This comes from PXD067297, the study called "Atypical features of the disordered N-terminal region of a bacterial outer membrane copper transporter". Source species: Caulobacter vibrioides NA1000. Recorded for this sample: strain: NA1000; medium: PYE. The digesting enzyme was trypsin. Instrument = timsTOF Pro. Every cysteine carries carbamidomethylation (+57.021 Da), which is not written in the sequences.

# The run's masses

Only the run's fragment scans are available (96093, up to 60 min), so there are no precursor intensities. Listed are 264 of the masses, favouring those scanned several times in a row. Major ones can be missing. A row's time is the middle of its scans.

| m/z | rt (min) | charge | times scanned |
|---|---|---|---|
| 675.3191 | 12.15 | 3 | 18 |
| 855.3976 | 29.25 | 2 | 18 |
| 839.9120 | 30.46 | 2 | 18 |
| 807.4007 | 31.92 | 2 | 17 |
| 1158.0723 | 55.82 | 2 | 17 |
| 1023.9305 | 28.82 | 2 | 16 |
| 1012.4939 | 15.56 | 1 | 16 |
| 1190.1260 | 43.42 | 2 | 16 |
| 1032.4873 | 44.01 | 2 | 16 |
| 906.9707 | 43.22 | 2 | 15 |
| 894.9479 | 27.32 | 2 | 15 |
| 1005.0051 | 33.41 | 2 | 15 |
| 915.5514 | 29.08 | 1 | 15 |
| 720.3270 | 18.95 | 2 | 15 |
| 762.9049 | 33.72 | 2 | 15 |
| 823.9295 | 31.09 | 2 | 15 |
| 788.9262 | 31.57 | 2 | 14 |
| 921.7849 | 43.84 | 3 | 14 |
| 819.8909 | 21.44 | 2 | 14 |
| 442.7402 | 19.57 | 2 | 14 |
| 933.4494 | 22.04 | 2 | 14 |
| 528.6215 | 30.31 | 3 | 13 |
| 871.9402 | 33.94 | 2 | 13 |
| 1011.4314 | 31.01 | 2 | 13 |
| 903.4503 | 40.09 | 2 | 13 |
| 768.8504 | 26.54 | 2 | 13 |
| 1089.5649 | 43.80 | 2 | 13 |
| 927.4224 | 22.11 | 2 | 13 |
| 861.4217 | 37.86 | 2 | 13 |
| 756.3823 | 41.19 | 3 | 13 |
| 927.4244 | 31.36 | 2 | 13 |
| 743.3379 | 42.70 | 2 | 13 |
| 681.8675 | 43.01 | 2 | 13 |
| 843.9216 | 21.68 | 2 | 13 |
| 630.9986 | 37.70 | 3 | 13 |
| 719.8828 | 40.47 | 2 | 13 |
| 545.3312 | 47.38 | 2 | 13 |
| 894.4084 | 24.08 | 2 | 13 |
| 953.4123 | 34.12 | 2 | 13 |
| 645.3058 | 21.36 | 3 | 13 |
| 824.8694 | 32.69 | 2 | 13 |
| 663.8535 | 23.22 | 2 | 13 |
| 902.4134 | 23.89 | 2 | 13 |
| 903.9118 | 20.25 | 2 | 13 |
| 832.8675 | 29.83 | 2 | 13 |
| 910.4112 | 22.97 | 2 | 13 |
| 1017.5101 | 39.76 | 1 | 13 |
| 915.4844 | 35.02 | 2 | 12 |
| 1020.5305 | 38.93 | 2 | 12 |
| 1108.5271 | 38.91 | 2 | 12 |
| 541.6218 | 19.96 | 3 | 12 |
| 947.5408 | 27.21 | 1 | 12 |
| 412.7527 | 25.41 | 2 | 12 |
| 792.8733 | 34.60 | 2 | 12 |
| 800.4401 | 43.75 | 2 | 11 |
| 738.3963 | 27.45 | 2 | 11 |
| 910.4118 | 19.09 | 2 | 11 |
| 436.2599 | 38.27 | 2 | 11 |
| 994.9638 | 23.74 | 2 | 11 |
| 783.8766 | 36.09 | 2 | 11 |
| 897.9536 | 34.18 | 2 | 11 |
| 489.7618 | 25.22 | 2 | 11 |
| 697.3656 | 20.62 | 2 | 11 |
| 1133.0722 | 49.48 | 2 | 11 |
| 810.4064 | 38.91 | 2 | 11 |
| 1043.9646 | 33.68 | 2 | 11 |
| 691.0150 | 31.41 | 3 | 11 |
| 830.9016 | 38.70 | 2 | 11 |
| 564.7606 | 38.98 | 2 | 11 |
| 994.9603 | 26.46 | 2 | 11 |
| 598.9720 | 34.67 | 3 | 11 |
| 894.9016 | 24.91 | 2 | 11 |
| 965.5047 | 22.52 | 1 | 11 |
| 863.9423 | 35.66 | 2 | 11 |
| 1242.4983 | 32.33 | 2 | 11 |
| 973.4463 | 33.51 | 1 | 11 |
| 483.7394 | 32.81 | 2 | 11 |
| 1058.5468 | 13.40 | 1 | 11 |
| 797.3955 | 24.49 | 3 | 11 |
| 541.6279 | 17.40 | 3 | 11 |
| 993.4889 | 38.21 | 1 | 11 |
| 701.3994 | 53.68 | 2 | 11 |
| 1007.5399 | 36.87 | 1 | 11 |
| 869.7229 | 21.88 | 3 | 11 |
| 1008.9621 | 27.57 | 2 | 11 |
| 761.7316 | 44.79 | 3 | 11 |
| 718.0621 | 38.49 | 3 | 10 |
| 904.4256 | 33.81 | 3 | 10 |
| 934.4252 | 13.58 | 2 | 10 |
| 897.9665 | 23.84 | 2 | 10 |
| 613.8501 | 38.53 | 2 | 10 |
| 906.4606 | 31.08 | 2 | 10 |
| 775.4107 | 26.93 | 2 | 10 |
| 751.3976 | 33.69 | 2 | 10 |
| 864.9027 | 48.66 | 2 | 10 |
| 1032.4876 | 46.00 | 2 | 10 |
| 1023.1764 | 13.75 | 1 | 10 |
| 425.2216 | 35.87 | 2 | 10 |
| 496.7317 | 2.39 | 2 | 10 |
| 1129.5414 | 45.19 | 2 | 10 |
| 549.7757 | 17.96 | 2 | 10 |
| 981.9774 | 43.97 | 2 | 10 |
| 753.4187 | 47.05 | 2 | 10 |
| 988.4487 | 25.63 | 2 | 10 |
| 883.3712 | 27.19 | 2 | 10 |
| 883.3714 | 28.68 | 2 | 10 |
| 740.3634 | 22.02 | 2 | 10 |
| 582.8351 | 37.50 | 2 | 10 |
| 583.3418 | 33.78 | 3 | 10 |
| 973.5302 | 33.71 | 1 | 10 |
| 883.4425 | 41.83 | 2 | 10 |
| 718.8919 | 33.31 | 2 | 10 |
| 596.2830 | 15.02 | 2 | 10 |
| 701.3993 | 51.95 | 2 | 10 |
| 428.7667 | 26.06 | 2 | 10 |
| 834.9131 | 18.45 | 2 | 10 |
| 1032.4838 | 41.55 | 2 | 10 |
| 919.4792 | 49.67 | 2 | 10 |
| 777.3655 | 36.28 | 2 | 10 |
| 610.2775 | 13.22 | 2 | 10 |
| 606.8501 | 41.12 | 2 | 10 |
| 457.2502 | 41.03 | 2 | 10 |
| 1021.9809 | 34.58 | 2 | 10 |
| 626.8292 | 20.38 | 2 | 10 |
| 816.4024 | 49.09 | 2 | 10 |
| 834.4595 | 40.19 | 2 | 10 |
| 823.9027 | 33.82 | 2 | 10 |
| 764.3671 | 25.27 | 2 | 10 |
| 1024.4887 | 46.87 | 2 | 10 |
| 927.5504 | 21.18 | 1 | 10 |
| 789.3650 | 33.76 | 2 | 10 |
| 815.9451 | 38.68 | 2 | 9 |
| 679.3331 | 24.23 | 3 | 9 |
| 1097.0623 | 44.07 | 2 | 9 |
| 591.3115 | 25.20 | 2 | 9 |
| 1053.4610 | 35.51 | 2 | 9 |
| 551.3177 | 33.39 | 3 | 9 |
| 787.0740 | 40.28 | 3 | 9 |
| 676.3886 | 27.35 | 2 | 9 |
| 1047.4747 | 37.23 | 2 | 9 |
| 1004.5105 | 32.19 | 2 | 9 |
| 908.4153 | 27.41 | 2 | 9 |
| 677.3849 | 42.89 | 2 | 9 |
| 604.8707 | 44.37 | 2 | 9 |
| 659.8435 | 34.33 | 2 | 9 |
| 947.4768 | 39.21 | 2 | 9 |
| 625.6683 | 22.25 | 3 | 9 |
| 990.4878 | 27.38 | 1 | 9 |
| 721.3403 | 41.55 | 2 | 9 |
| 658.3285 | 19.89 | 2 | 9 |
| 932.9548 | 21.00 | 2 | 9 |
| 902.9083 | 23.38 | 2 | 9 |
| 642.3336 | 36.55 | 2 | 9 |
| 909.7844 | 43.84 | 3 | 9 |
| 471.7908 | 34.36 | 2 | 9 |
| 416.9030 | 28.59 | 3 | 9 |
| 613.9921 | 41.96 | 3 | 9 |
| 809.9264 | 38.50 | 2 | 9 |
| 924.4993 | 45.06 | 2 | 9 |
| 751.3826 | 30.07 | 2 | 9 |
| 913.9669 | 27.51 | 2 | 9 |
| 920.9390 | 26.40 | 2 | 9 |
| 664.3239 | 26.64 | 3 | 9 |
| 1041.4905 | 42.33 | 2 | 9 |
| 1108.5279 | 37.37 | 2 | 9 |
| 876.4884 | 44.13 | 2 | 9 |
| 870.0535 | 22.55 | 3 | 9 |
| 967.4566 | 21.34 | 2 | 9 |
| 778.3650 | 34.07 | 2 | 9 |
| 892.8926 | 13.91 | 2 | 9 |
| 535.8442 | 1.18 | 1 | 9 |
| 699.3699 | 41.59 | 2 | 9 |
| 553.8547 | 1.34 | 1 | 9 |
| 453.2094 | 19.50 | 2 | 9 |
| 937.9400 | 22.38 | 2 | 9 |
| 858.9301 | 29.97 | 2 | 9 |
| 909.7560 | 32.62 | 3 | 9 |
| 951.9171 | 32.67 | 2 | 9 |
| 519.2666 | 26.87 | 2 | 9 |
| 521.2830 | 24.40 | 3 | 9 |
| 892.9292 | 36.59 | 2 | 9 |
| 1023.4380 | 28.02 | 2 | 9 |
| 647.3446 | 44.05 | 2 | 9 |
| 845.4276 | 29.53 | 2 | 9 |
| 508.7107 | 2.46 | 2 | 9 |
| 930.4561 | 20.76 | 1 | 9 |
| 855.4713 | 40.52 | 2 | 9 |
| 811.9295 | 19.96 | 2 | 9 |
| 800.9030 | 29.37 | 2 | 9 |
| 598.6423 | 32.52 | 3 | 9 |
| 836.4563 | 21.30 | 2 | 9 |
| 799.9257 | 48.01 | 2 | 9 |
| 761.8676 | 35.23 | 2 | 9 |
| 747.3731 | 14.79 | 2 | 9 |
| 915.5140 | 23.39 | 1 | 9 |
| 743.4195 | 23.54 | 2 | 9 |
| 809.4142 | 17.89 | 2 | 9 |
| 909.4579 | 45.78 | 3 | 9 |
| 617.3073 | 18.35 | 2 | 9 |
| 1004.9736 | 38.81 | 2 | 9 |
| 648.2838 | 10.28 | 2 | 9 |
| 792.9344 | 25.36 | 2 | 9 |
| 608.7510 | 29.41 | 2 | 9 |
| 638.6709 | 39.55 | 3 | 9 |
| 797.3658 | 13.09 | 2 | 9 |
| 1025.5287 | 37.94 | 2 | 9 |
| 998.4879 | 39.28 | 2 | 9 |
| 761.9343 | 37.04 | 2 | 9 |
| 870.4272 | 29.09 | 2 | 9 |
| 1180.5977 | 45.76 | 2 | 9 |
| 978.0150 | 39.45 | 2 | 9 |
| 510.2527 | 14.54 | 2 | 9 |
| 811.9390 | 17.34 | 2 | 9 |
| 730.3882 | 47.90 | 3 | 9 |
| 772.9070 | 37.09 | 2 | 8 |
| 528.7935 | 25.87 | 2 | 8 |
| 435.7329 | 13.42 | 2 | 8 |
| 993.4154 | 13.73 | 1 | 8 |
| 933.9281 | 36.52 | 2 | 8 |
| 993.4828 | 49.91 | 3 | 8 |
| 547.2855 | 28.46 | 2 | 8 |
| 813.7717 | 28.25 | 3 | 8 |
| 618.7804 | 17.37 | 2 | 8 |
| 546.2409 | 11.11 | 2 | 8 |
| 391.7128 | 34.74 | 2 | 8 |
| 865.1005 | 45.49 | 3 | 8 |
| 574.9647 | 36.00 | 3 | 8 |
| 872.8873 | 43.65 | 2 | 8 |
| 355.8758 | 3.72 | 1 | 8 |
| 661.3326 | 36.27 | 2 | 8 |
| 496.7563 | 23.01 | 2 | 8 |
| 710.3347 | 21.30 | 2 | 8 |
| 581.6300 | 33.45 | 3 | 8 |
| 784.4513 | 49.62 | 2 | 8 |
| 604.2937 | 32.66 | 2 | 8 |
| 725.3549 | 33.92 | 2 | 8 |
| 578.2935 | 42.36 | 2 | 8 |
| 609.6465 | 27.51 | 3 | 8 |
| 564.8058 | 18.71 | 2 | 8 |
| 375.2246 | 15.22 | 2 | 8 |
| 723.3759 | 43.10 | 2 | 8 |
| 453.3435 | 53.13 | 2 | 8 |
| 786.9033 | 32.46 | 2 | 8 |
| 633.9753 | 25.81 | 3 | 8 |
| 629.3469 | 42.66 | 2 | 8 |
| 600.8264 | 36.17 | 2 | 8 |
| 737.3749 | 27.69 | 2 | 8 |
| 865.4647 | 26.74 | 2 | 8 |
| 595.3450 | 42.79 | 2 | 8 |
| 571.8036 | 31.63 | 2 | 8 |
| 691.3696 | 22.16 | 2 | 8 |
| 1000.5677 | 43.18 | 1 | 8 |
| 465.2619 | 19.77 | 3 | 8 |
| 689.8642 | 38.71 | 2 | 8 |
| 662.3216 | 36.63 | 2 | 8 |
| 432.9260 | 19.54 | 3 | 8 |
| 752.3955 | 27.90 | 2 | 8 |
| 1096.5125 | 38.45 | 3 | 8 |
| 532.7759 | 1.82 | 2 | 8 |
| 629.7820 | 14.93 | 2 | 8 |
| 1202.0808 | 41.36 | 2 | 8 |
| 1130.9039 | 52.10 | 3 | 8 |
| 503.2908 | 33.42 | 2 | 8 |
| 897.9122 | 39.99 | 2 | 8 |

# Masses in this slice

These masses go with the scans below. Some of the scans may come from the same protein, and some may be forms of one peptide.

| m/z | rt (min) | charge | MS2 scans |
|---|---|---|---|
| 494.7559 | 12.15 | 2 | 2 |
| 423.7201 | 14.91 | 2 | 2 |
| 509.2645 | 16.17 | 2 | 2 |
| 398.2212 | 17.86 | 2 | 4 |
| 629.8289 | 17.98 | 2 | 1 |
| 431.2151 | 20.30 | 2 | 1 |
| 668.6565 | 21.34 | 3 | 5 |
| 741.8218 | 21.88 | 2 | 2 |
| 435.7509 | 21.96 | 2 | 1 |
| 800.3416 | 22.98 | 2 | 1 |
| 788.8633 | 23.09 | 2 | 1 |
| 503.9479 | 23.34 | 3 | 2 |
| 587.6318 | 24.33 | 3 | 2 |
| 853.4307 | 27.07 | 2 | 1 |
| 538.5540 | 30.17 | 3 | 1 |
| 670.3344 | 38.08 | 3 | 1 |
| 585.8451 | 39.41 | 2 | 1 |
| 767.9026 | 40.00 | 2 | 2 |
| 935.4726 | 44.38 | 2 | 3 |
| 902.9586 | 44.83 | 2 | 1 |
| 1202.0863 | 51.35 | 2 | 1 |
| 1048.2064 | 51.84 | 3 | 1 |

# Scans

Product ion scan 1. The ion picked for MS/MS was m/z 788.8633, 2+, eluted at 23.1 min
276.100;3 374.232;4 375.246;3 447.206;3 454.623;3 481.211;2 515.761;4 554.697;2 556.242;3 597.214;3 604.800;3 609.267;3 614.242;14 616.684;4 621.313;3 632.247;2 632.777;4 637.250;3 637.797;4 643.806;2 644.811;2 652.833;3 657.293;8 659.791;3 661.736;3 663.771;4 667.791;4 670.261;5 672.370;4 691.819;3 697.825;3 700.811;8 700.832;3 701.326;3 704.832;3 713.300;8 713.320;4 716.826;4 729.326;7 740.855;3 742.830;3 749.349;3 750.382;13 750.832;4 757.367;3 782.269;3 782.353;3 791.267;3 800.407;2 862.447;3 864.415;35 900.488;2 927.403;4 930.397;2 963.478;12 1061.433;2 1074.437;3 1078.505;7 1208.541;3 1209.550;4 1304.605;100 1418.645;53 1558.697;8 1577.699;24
ID: SANPEDVDVM(ox)EAGVK, 99%
Peaks accounted for: 864.415 = y8 | 963.478 = y9 | 1078.505 = y10 | 1304.605 = y12 | 1418.645 = y13 | 614.242 = b6 | 713.300 = b7 | 927.403 = b9 | 1074.437 = b10 | 643.806 = y12-H2O++ | 597.214 = b6-NH3

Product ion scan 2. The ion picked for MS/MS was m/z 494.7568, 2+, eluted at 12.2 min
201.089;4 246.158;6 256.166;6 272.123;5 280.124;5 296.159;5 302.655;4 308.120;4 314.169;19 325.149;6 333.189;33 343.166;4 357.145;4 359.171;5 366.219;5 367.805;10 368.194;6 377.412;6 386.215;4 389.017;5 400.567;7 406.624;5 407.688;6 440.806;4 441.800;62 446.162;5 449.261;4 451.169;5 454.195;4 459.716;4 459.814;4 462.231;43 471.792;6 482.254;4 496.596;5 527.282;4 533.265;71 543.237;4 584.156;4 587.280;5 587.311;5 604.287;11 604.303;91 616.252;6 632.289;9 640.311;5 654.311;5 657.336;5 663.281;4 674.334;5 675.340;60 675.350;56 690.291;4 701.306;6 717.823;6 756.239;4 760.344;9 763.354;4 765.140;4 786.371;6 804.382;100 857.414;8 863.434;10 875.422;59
ID: LAEAAAESAR, 99%
Peaks accounted for: 246.158 = y2 | 333.189 = y3 | 462.231 = y4 | 533.265 = y5 | 604.303 = y6 | 302.655 = y6++ | 675.340 = y7 | 804.382 = y8 | 875.422 = y9 | 314.169 = b3 | 527.282 = b6 | 587.280 = y6-NH3 | 657.336 = y7-H2O | 786.371 = y8-H2O | 857.414 = y9-H2O | 296.159 = b3-H2O | 272.123 = AEA internal

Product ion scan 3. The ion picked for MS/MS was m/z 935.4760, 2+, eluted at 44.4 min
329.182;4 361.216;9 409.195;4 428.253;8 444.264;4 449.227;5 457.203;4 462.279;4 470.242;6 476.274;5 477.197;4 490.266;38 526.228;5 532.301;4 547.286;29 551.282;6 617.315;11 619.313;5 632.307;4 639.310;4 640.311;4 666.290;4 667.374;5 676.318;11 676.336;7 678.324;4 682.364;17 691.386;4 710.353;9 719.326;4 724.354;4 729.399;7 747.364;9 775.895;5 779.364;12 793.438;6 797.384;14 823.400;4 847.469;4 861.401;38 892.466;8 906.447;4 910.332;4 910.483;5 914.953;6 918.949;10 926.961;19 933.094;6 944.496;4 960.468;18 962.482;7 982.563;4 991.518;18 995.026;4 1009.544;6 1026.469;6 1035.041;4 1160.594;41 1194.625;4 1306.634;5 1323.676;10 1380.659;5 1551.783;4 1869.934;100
ID: AFTGLGYSLVNAGEESVR, 99%
Peaks accounted for: 361.216 = y3 | 619.313 = y5 | 676.318 = y6 | 747.364 = y7 | 861.401 = y8 | 960.468 = y9 | 1160.594 = y11 | 1323.676 = y12 | 775.895 = y15++ | 490.266 = b5 | 547.286 = b6 | 710.353 = b7 | 797.384 = b8 | 910.483 = b9 | 1009.544 = b10 | 1194.625 = b12 | 1380.659 = b14 | 1306.634 = y12-NH3 | 779.364 = b8-H2O | 892.466 = b9-H2O | 991.518 = b10-H2O | 926.961 = prec-NH3++ | 1869.934 = prec | 329.182 = TGLG internal

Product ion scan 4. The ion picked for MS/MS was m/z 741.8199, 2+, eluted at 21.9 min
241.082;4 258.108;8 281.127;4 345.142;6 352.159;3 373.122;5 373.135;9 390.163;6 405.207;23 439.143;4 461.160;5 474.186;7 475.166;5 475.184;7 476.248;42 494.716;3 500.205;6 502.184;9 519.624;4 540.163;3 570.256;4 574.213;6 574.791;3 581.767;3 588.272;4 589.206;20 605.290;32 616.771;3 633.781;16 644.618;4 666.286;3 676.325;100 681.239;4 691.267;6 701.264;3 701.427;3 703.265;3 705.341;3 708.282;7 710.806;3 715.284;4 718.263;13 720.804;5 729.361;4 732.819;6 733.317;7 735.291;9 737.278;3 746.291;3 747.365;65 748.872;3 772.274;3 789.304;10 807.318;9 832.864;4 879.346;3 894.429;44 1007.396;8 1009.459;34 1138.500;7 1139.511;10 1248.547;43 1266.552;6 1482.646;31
ID: SEQEDFAAEAETR, 99%
Peaks accounted for: 405.207 = y3 | 476.248 = y4 | 605.290 = y5 | 676.325 = y6 | 747.365 = y7 | 894.429 = y8 | 1009.459 = y9 | 1138.500 = y10 | 1266.552 = y11 | 633.781 = y11++ | 345.142 = b3 | 474.186 = b4 | 589.206 = b5 | 807.318 = b7 | 1007.396 = b9 | 588.272 = y5-NH3 | 729.361 = y7-H2O | 1248.547 = y11-H2O | 718.263 = b6-H2O | 789.304 = b7-H2O | 732.819 = prec-H2O++ | 733.317 = prec-NH3++ | 258.108 = EQ internal | 373.135 = QED internal | 1139.511 = y10 isotope

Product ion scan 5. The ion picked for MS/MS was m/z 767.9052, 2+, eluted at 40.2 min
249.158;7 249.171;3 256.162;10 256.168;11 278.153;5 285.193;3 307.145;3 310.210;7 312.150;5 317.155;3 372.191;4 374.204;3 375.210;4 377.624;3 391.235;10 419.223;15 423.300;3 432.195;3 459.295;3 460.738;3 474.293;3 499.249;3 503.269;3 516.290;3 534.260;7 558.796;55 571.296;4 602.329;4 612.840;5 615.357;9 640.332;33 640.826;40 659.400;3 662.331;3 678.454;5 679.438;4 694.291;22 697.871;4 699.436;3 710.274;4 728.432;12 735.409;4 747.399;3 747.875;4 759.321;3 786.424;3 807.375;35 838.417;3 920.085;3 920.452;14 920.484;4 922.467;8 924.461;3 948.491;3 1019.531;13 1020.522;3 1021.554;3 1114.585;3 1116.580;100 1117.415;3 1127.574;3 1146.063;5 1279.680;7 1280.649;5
ID: AAIYPVILCGGSGTR, 99%
Peaks accounted for: 534.260 = y6 | 694.291 = y7 | 807.375 = y8 | 920.452 = y9 | 460.738 = y9++ | 1019.531 = y10 | 1116.580 = y11 | 558.796 = y11++ | 640.332 = y12++ | 256.168 = b3 | 419.223 = b4 | 516.290 = b5 | 615.357 = b6 | 728.432 = b7 | 391.235 = a4 | 310.210 = PVI internal | 374.204 = IYP internal

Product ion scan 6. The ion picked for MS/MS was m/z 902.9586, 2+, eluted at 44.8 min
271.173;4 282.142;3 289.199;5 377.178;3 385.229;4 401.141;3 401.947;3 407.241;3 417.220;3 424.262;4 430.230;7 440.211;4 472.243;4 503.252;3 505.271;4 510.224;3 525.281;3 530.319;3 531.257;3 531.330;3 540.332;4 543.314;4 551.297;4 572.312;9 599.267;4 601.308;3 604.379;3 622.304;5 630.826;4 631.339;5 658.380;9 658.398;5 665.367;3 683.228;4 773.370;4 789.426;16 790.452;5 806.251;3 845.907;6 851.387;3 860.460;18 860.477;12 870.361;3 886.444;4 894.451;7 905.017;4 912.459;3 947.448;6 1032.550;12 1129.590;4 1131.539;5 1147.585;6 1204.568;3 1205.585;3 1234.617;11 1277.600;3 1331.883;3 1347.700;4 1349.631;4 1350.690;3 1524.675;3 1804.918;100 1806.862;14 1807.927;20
ID: VGATELSDTAAMGAEILR, 99%
Peaks accounted for: 530.319 = y4 | 658.380 = y6 | 789.426 = y7 | 860.460 = y8 | 1032.550 = y10 | 1147.585 = y11 | 1234.617 = y12 | 1347.700 = y13 | 773.370 = b8 | 1204.568 = b13 | 271.173 = y2-NH3 | 440.211 = b5-H2O | 894.451 = prec-NH3++ | 1804.918 = prec

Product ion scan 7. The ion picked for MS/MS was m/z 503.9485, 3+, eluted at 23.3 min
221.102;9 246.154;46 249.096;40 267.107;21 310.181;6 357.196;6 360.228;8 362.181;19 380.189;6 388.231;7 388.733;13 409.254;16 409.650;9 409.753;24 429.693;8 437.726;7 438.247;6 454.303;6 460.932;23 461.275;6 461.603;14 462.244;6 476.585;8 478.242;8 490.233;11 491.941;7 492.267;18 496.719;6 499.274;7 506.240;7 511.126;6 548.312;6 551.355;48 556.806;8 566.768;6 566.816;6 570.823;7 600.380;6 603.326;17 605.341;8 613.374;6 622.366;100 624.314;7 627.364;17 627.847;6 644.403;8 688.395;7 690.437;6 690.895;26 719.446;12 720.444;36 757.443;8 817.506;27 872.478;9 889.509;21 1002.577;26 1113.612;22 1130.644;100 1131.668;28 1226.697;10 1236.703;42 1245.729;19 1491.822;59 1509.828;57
ID: EHLQLNRPIYAR, 99%
Peaks accounted for: 246.154 = y2 | 310.181 = y5++ | 388.231 = y6++ | 889.509 = y7 | 1002.577 = y8 | 1130.644 = y9 | 622.366 = y10++ | 690.895 = y11++ | 460.932 = y11+++ | 267.107 = b2 | 380.189 = b3 | 872.478 = y7-NH3 | 1113.612 = y9-NH3 | 1226.697 = y10-NH3 | 249.096 = b2-H2O | 362.181 = b3-H2O | 490.233 = b4-H2O | 603.326 = b5-H2O | 437.726 = b7-NH3++ | 1509.828 = prec

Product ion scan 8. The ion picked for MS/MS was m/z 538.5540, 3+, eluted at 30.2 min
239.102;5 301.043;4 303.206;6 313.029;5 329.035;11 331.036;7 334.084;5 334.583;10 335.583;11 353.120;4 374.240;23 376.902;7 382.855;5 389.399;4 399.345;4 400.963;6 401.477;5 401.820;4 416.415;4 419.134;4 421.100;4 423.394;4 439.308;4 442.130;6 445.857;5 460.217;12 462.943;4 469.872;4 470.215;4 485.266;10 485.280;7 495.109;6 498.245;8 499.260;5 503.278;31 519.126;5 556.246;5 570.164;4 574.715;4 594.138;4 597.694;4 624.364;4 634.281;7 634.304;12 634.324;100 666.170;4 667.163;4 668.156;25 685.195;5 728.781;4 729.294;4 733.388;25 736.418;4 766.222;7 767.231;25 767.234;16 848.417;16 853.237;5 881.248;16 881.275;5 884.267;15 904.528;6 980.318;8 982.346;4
ID: SANPEDVDVMEAGVK, carrying an iron(III) ion in place of three protons (+52.911 Da) at an undetermined site, 90%
Peaks accounted for: 303.206 = y3 | 374.240 = y4 | 503.278 = y5 | 634.324 = y6 | 733.388 = y7 | 848.417 = y8 | 766.222 = b7 | 881.248 = b8 | 980.318 = b9 | 485.266 = y5-H2O

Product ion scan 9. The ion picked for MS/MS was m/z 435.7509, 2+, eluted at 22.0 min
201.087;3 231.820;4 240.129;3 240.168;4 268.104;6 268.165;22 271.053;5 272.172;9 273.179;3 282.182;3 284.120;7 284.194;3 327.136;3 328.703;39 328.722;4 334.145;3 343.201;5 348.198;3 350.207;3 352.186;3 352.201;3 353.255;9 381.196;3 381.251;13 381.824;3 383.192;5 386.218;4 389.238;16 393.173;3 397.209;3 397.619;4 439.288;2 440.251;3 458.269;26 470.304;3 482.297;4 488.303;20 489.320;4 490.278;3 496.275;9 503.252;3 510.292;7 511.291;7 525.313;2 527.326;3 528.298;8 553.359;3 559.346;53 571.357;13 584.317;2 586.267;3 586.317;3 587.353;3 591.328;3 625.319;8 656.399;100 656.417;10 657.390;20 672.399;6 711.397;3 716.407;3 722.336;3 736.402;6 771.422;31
ID: VDPAVLEK, 99%
Peaks accounted for: 389.238 = y3 | 488.303 = y4 | 559.346 = y5 | 656.399 = y6 | 328.703 = y6++ | 771.422 = y7 | 386.218 = y7++ | 383.192 = b4 | 470.304 = y4-H2O | 268.165 = PAV internal | 381.251 = PAVL internal | 510.292 = PAVLE internal

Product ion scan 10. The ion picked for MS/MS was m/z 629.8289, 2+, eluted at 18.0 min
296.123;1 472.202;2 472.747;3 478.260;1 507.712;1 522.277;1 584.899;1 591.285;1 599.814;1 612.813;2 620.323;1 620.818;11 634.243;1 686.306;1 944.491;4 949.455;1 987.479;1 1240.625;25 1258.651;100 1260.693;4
ID: QANGISDELRR, 60%; else anything else, 40%
Peaks accounted for: 686.306 = b7 | 620.818 = prec-H2O++ | 1258.651 = prec

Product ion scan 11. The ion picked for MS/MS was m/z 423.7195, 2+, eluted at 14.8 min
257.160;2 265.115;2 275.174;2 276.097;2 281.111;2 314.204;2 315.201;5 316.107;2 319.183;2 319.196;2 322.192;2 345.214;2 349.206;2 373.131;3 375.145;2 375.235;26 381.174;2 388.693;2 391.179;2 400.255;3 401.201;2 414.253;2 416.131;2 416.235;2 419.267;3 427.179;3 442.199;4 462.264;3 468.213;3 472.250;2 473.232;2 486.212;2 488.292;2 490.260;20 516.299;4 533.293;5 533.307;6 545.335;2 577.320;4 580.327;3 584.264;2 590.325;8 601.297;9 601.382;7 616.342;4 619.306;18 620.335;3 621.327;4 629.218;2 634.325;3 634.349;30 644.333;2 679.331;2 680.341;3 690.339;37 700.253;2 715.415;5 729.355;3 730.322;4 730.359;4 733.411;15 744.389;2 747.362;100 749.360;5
ID: VGAEDLSR, 99%
Peaks accounted for: 375.235 = y3 | 490.260 = y4 | 619.306 = y5 | 690.339 = y6 | 747.362 = y7 | 472.250 = y4-H2O | 473.232 = y4-NH3 | 601.297 = y5-H2O | 729.355 = y7-H2O | 373.131 = GAED internal

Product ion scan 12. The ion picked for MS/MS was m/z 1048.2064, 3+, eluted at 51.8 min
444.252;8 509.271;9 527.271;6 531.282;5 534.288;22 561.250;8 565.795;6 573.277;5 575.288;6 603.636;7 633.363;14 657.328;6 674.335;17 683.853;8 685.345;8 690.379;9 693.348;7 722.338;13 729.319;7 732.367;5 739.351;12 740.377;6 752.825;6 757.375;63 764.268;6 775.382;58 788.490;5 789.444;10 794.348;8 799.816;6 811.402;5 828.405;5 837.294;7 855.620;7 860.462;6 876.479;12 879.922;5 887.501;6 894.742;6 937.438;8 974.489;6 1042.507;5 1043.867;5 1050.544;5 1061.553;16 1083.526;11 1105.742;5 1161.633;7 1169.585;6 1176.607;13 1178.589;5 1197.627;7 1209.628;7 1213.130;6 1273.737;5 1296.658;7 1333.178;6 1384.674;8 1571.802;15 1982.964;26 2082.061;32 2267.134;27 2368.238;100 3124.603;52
ID: TQLTETTPPNLSTWGQNLVNASVGVTNTAK, 90%
Peaks accounted for: 534.288 = y5 | 633.363 = y6 | 690.379 = y7 | 789.444 = y8 | 876.479 = y9 | 1061.553 = y11 | 531.282 = y11++ | 2368.238 = y23 | 444.252 = b4 | 573.277 = b5 | 674.335 = b6 | 775.382 = b7 | 1083.526 = b10 | 1384.674 = b13 | 1982.964 = b18 | 2082.061 = b19 | 2267.134 = b21 | 757.375 = b7-H2O | 1178.589 = b11-H2O | 1571.802 = prec++ | 509.271 = PPNLS internal

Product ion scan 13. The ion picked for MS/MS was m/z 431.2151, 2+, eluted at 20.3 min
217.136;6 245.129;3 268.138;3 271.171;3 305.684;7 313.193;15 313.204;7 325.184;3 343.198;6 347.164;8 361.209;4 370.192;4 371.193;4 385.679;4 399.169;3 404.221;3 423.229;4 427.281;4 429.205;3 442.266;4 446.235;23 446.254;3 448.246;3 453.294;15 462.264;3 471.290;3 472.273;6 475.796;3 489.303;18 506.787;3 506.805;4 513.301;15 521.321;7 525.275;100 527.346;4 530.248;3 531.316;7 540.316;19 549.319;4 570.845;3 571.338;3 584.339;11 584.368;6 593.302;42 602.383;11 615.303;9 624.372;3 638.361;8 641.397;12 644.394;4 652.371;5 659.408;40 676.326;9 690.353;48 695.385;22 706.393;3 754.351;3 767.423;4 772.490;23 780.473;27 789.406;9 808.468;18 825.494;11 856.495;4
ID: GNPFVGDR, 95%
Peaks accounted for: 347.164 = y3 | 446.235 = y4 | 593.302 = y5 | 690.353 = y6 | 429.205 = y4-NH3 | 399.169 = b4-NH3

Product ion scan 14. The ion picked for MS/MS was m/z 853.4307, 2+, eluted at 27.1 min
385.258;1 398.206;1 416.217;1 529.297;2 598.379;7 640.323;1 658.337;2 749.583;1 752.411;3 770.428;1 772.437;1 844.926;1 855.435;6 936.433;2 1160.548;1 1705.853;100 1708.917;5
ID: SQVTLEYDGN(deam)GRPLR, 90%
Peaks accounted for: 385.258 = y3 | 598.379 = y5 | 770.428 = y7 | 416.217 = b4 | 529.297 = b5 | 658.337 = b6 | 936.433 = b8 | 1160.548 = y10-NH3 | 398.206 = b4-H2O | 640.323 = b6-H2O | 844.926 = prec-NH3++ | 1705.853 = prec

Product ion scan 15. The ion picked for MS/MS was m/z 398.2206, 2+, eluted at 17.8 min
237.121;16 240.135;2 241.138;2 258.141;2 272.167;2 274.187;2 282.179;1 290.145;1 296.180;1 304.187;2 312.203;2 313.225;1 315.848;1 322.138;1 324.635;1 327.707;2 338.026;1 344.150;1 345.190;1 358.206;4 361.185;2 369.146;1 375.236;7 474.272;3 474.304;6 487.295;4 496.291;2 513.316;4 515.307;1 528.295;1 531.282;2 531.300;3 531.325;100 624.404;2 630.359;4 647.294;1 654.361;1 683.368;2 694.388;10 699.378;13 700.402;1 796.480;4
ID: TYGVTVR, 99%
Peaks accounted for: 274.187 = y2 | 375.236 = y3 | 474.304 = y4 | 531.325 = y5 | 694.388 = y6 | 322.138 = b3 | 358.206 = y3-NH3 | 513.316 = y5-H2O | 237.121 = a2

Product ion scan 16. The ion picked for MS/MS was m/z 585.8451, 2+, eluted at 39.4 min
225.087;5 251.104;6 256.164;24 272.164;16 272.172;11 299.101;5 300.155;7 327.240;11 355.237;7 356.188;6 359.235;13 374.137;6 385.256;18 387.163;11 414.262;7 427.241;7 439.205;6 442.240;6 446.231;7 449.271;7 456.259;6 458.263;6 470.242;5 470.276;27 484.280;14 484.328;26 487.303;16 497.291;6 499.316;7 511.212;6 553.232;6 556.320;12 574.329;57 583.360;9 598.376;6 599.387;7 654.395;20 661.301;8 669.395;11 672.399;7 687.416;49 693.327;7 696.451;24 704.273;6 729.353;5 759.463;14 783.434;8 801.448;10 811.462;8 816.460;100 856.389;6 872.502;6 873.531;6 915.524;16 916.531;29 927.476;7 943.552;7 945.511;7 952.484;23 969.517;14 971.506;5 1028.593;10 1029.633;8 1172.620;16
ID: AALVEISQALR, 99%
Peaks accounted for: 359.235 = y3 | 487.303 = y4 | 574.329 = y5 | 687.416 = y6 | 816.460 = y7 | 915.524 = y8 | 458.263 = y8++ | 1028.593 = y9 | 256.164 = b3 | 355.237 = b4 | 484.280 = b5 | 470.276 = y4-NH3 | 556.320 = y5-H2O | 669.395 = y6-H2O | 327.240 = a4

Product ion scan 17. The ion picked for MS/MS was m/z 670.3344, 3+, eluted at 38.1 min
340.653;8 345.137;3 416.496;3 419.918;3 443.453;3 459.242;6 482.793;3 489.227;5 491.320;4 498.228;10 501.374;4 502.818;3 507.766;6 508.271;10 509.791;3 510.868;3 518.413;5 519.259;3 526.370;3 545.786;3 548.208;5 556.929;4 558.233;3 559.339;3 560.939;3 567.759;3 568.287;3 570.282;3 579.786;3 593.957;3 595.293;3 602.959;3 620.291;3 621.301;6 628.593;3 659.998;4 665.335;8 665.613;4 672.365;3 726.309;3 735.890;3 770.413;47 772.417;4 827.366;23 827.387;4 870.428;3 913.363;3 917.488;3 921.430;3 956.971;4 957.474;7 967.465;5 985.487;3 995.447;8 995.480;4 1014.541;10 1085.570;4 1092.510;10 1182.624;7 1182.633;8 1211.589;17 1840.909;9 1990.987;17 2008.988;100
ID: no confident match

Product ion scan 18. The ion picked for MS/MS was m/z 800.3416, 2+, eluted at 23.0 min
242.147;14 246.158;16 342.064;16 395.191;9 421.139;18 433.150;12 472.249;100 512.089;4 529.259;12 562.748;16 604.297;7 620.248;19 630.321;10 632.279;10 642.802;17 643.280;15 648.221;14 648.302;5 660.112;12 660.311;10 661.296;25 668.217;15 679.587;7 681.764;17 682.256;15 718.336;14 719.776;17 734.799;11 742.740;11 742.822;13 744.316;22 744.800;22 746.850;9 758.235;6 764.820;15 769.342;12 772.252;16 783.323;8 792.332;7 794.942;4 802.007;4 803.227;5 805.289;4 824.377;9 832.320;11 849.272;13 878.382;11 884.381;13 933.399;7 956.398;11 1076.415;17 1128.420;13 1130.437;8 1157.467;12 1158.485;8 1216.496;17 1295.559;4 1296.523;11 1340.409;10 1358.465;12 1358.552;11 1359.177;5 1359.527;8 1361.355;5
ID: IQDSGEM(ox)YGMPEAR, 90%
Peaks accounted for: 246.158 = y2 | 472.249 = y4 | 660.311 = y6 | 1358.552 = y12 | 242.147 = b2 | 1128.420 = b10 | 643.280 = y6-NH3 | 734.799 = y13-H2O++ | 421.139 = SGEM(ox) internal

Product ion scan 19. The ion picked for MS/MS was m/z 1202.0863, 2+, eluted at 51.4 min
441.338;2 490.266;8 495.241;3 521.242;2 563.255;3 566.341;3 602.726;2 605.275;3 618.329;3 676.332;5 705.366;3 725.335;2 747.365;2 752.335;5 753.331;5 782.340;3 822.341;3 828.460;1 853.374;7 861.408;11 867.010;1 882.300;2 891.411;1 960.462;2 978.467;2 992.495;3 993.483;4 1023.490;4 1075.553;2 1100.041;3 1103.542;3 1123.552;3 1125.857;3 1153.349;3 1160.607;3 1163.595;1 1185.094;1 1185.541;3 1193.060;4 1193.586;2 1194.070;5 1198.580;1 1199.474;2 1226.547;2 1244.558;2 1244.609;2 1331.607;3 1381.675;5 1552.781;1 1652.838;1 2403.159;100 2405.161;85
Compared with scan 3, this peptide measures about 533.22 Da heavier. Recurring here: that scan's y6, y7, y8, y9 and y11. Shifted by that mass: scan 3's b5 to 1023.490 (b10 here).
ID: GFQSNAFTGLGYSLVNAGEESVR, 99%
Peaks accounted for: 490.266 = y4 | 676.332 = y6 | 747.365 = y7 | 861.408 = y8 | 960.462 = y9 | 1160.607 = y11 | 992.495 = y19++ | 1100.041 = y21++ | 605.275 = b6 | 752.335 = b7 | 853.374 = b8 | 1023.490 = b10 | 1226.547 = b12-NH3 | 1193.060 = prec-H2O++ | 1193.586 = prec-NH3++ | 2403.159 = prec

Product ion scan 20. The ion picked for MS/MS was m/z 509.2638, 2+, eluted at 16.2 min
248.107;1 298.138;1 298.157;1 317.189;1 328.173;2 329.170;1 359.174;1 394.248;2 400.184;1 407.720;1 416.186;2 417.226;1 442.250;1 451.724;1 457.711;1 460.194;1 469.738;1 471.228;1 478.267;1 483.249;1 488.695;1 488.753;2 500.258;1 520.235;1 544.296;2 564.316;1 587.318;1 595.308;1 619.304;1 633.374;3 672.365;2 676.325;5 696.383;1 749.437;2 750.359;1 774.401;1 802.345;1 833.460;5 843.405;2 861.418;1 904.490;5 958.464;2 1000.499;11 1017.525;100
ID: RGNPFVGDR, 45%; else anything else, 55%
Peaks accounted for: 861.418 = y8 | 328.173 = b3 | 843.405 = b8 | 500.258 = prec-H2O++ | 1017.525 = prec

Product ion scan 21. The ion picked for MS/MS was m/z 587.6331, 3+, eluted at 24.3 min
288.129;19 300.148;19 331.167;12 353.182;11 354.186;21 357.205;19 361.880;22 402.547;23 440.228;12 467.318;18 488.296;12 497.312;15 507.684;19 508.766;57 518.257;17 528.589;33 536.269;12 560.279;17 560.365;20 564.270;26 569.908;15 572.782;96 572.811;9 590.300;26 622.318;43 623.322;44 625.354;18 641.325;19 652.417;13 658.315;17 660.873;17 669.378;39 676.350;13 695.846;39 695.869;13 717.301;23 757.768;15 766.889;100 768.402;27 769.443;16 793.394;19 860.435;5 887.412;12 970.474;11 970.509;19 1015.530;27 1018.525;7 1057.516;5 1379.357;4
ID: EVAAFVEKPDQATAER, 90%
Peaks accounted for: 887.412 = y8 | 1015.530 = y9 | 572.782 = y10++ | 622.318 = y11++ | 695.846 = y12++ | 766.889 = y14++ | 518.257 = b5 | 658.315 = y6-NH3 | 564.270 = y10-NH3++ | 353.182 = b4-H2O

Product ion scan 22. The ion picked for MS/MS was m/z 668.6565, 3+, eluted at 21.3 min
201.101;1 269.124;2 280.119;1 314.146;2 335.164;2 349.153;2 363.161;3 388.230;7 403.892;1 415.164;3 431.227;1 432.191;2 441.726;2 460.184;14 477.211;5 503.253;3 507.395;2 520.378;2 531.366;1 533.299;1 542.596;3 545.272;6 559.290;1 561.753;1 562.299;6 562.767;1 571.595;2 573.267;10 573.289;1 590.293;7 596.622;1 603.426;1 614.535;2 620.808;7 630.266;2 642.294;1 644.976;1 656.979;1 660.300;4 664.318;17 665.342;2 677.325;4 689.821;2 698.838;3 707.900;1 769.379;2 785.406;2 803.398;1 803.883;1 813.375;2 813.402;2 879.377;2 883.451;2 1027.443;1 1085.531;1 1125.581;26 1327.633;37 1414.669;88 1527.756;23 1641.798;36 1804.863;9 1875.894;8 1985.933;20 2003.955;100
ID: AGAYNLSSDSRPPNAN(deam)GVGR, 98%
Peaks accounted for: 388.230 = y4 | 503.253 = y5 | 785.406 = y8 | 441.726 = y9++ | 1125.581 = y11 | 620.808 = y12++ | 1327.633 = y13 | 664.318 = y13++ | 1414.669 = y14 | 1527.756 = y15 | 1641.798 = y16 | 1804.863 = y17 | 1875.894 = y18 | 644.976 = y19+++ | 363.161 = b4 | 477.211 = b5 | 590.293 = b6 | 677.325 = b7 | 879.377 = b9 | 561.753 = b11++ | 698.838 = y14-H2O++ | 460.184 = b5-NH3 | 573.267 = b6-NH3 | 660.300 = b7-NH3 | 562.299 = a6 | 2003.955 = prec | 349.153 = AYN internal

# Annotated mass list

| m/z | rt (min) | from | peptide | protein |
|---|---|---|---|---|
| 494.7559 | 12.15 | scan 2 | LAEAAAESAR | tipN |
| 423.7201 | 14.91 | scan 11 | VGAEDLSR | tipN |
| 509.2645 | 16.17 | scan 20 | RGNPFVGDR (only a guess) | Zn-dependent hydrolase, glyoxalase II family (A0A0H3C7G9), if the peptide is right |
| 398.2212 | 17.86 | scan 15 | TYGVTVR | TonB-dependent receptor (A0A0H3C705) |
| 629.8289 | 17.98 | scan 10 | QANGISDELRR (uncertain) | tipN, if the peptide is right |
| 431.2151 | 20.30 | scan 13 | GNPFVGDR | Zn-dependent hydrolase, glyoxalase II family (A0A0H3C7G9) |
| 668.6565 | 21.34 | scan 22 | AGAYNLSSDSRPPNAN(deam)GVGR | TonB-dependent receptor (A0A0H3C705) |
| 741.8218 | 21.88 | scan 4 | SEQEDFAAEAETR | tipN |
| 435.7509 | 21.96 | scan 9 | VDPAVLEK | metK |
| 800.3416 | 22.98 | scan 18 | IQDSGEM(ox)YGMPEAR | Zn-dependent hydrolase, glyoxalase II family (A0A0H3C7G9) |
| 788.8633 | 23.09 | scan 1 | SANPEDVDVM(ox)EAGVK | TonB-dependent receptor (A0A0H3C705) |
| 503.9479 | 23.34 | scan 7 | EHLQLNRPIYAR | metK |
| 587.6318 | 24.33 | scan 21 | EVAAFVEKPDQATAER | mannose-1-phosphate guanylyltransferase (A0A0H3CDV9) |
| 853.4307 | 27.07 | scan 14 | SQVTLEYDGN(deam)GRPLR | metK |
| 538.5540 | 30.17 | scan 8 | SANPEDVDVMEAGVK with an iron(III) ion in place of three protons (+52.911 Da); the site is not settled | TonB-dependent receptor (A0A0H3C705) |
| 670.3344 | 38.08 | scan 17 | not assigned | - |
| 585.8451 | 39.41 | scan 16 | AALVEISQALR | tipN |
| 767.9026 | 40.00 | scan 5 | AAIYPVILCGGSGTR | mannose-1-phosphate guanylyltransferase (A0A0H3CDV9) |
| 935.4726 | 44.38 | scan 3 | AFTGLGYSLVNAGEESVR | TonB-dependent receptor (A0A0H3C705) |
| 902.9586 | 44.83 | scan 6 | VGATELSDTAAMGAEILR | tipN |
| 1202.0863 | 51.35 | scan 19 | GFQSNAFTGLGYSLVNAGEESVR | TonB-dependent receptor (A0A0H3C705) |
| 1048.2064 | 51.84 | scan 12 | TQLTETTPPNLSTWGQNLVNASVGVTNTAK | TonB-dependent receptor (A0A0H3C705) |

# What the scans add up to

- Scans 1, 3, 8, 12, 15, 19 and 22: 6 peptides of TonB-dependent receptor (CCNA_01042, A0A0H3C705). These scans cover residues 581-615, 634-656, 754-783 and 822-828 of its 831 residues.
- Scans 2, 4, 6, 11 and 16: 5 peptides of Polar localization protein TipN (tipN, A0A0H3C899). These scans cover residues 274-283, 362-369, 397-420 and 433-450 of its 882 residues. Scan 10 may belong here too.
- Scans 5 and 21: 2 peptides of mannose-1-phosphate guanylyltransferase (CCNA_03733, A0A0H3CDV9). These scans cover residues 2-16 and 170-185 of its 436 residues.
- Scans 7, 9 and 14: 3 peptides of Methionine adenosyltransferase (metK, A0A0H3C5U2). These scans cover residues 182-196, 341-348 and 364-375 of its 407 residues.
- Scans 13 and 18: 2 peptides of Zn-dependent hydrolase, glyoxalase II family (CCNA_01241, A0A0H3C7G9). These scans cover residues 96-109 and 210-217 of its 238 residues. Scan 20 may belong here too.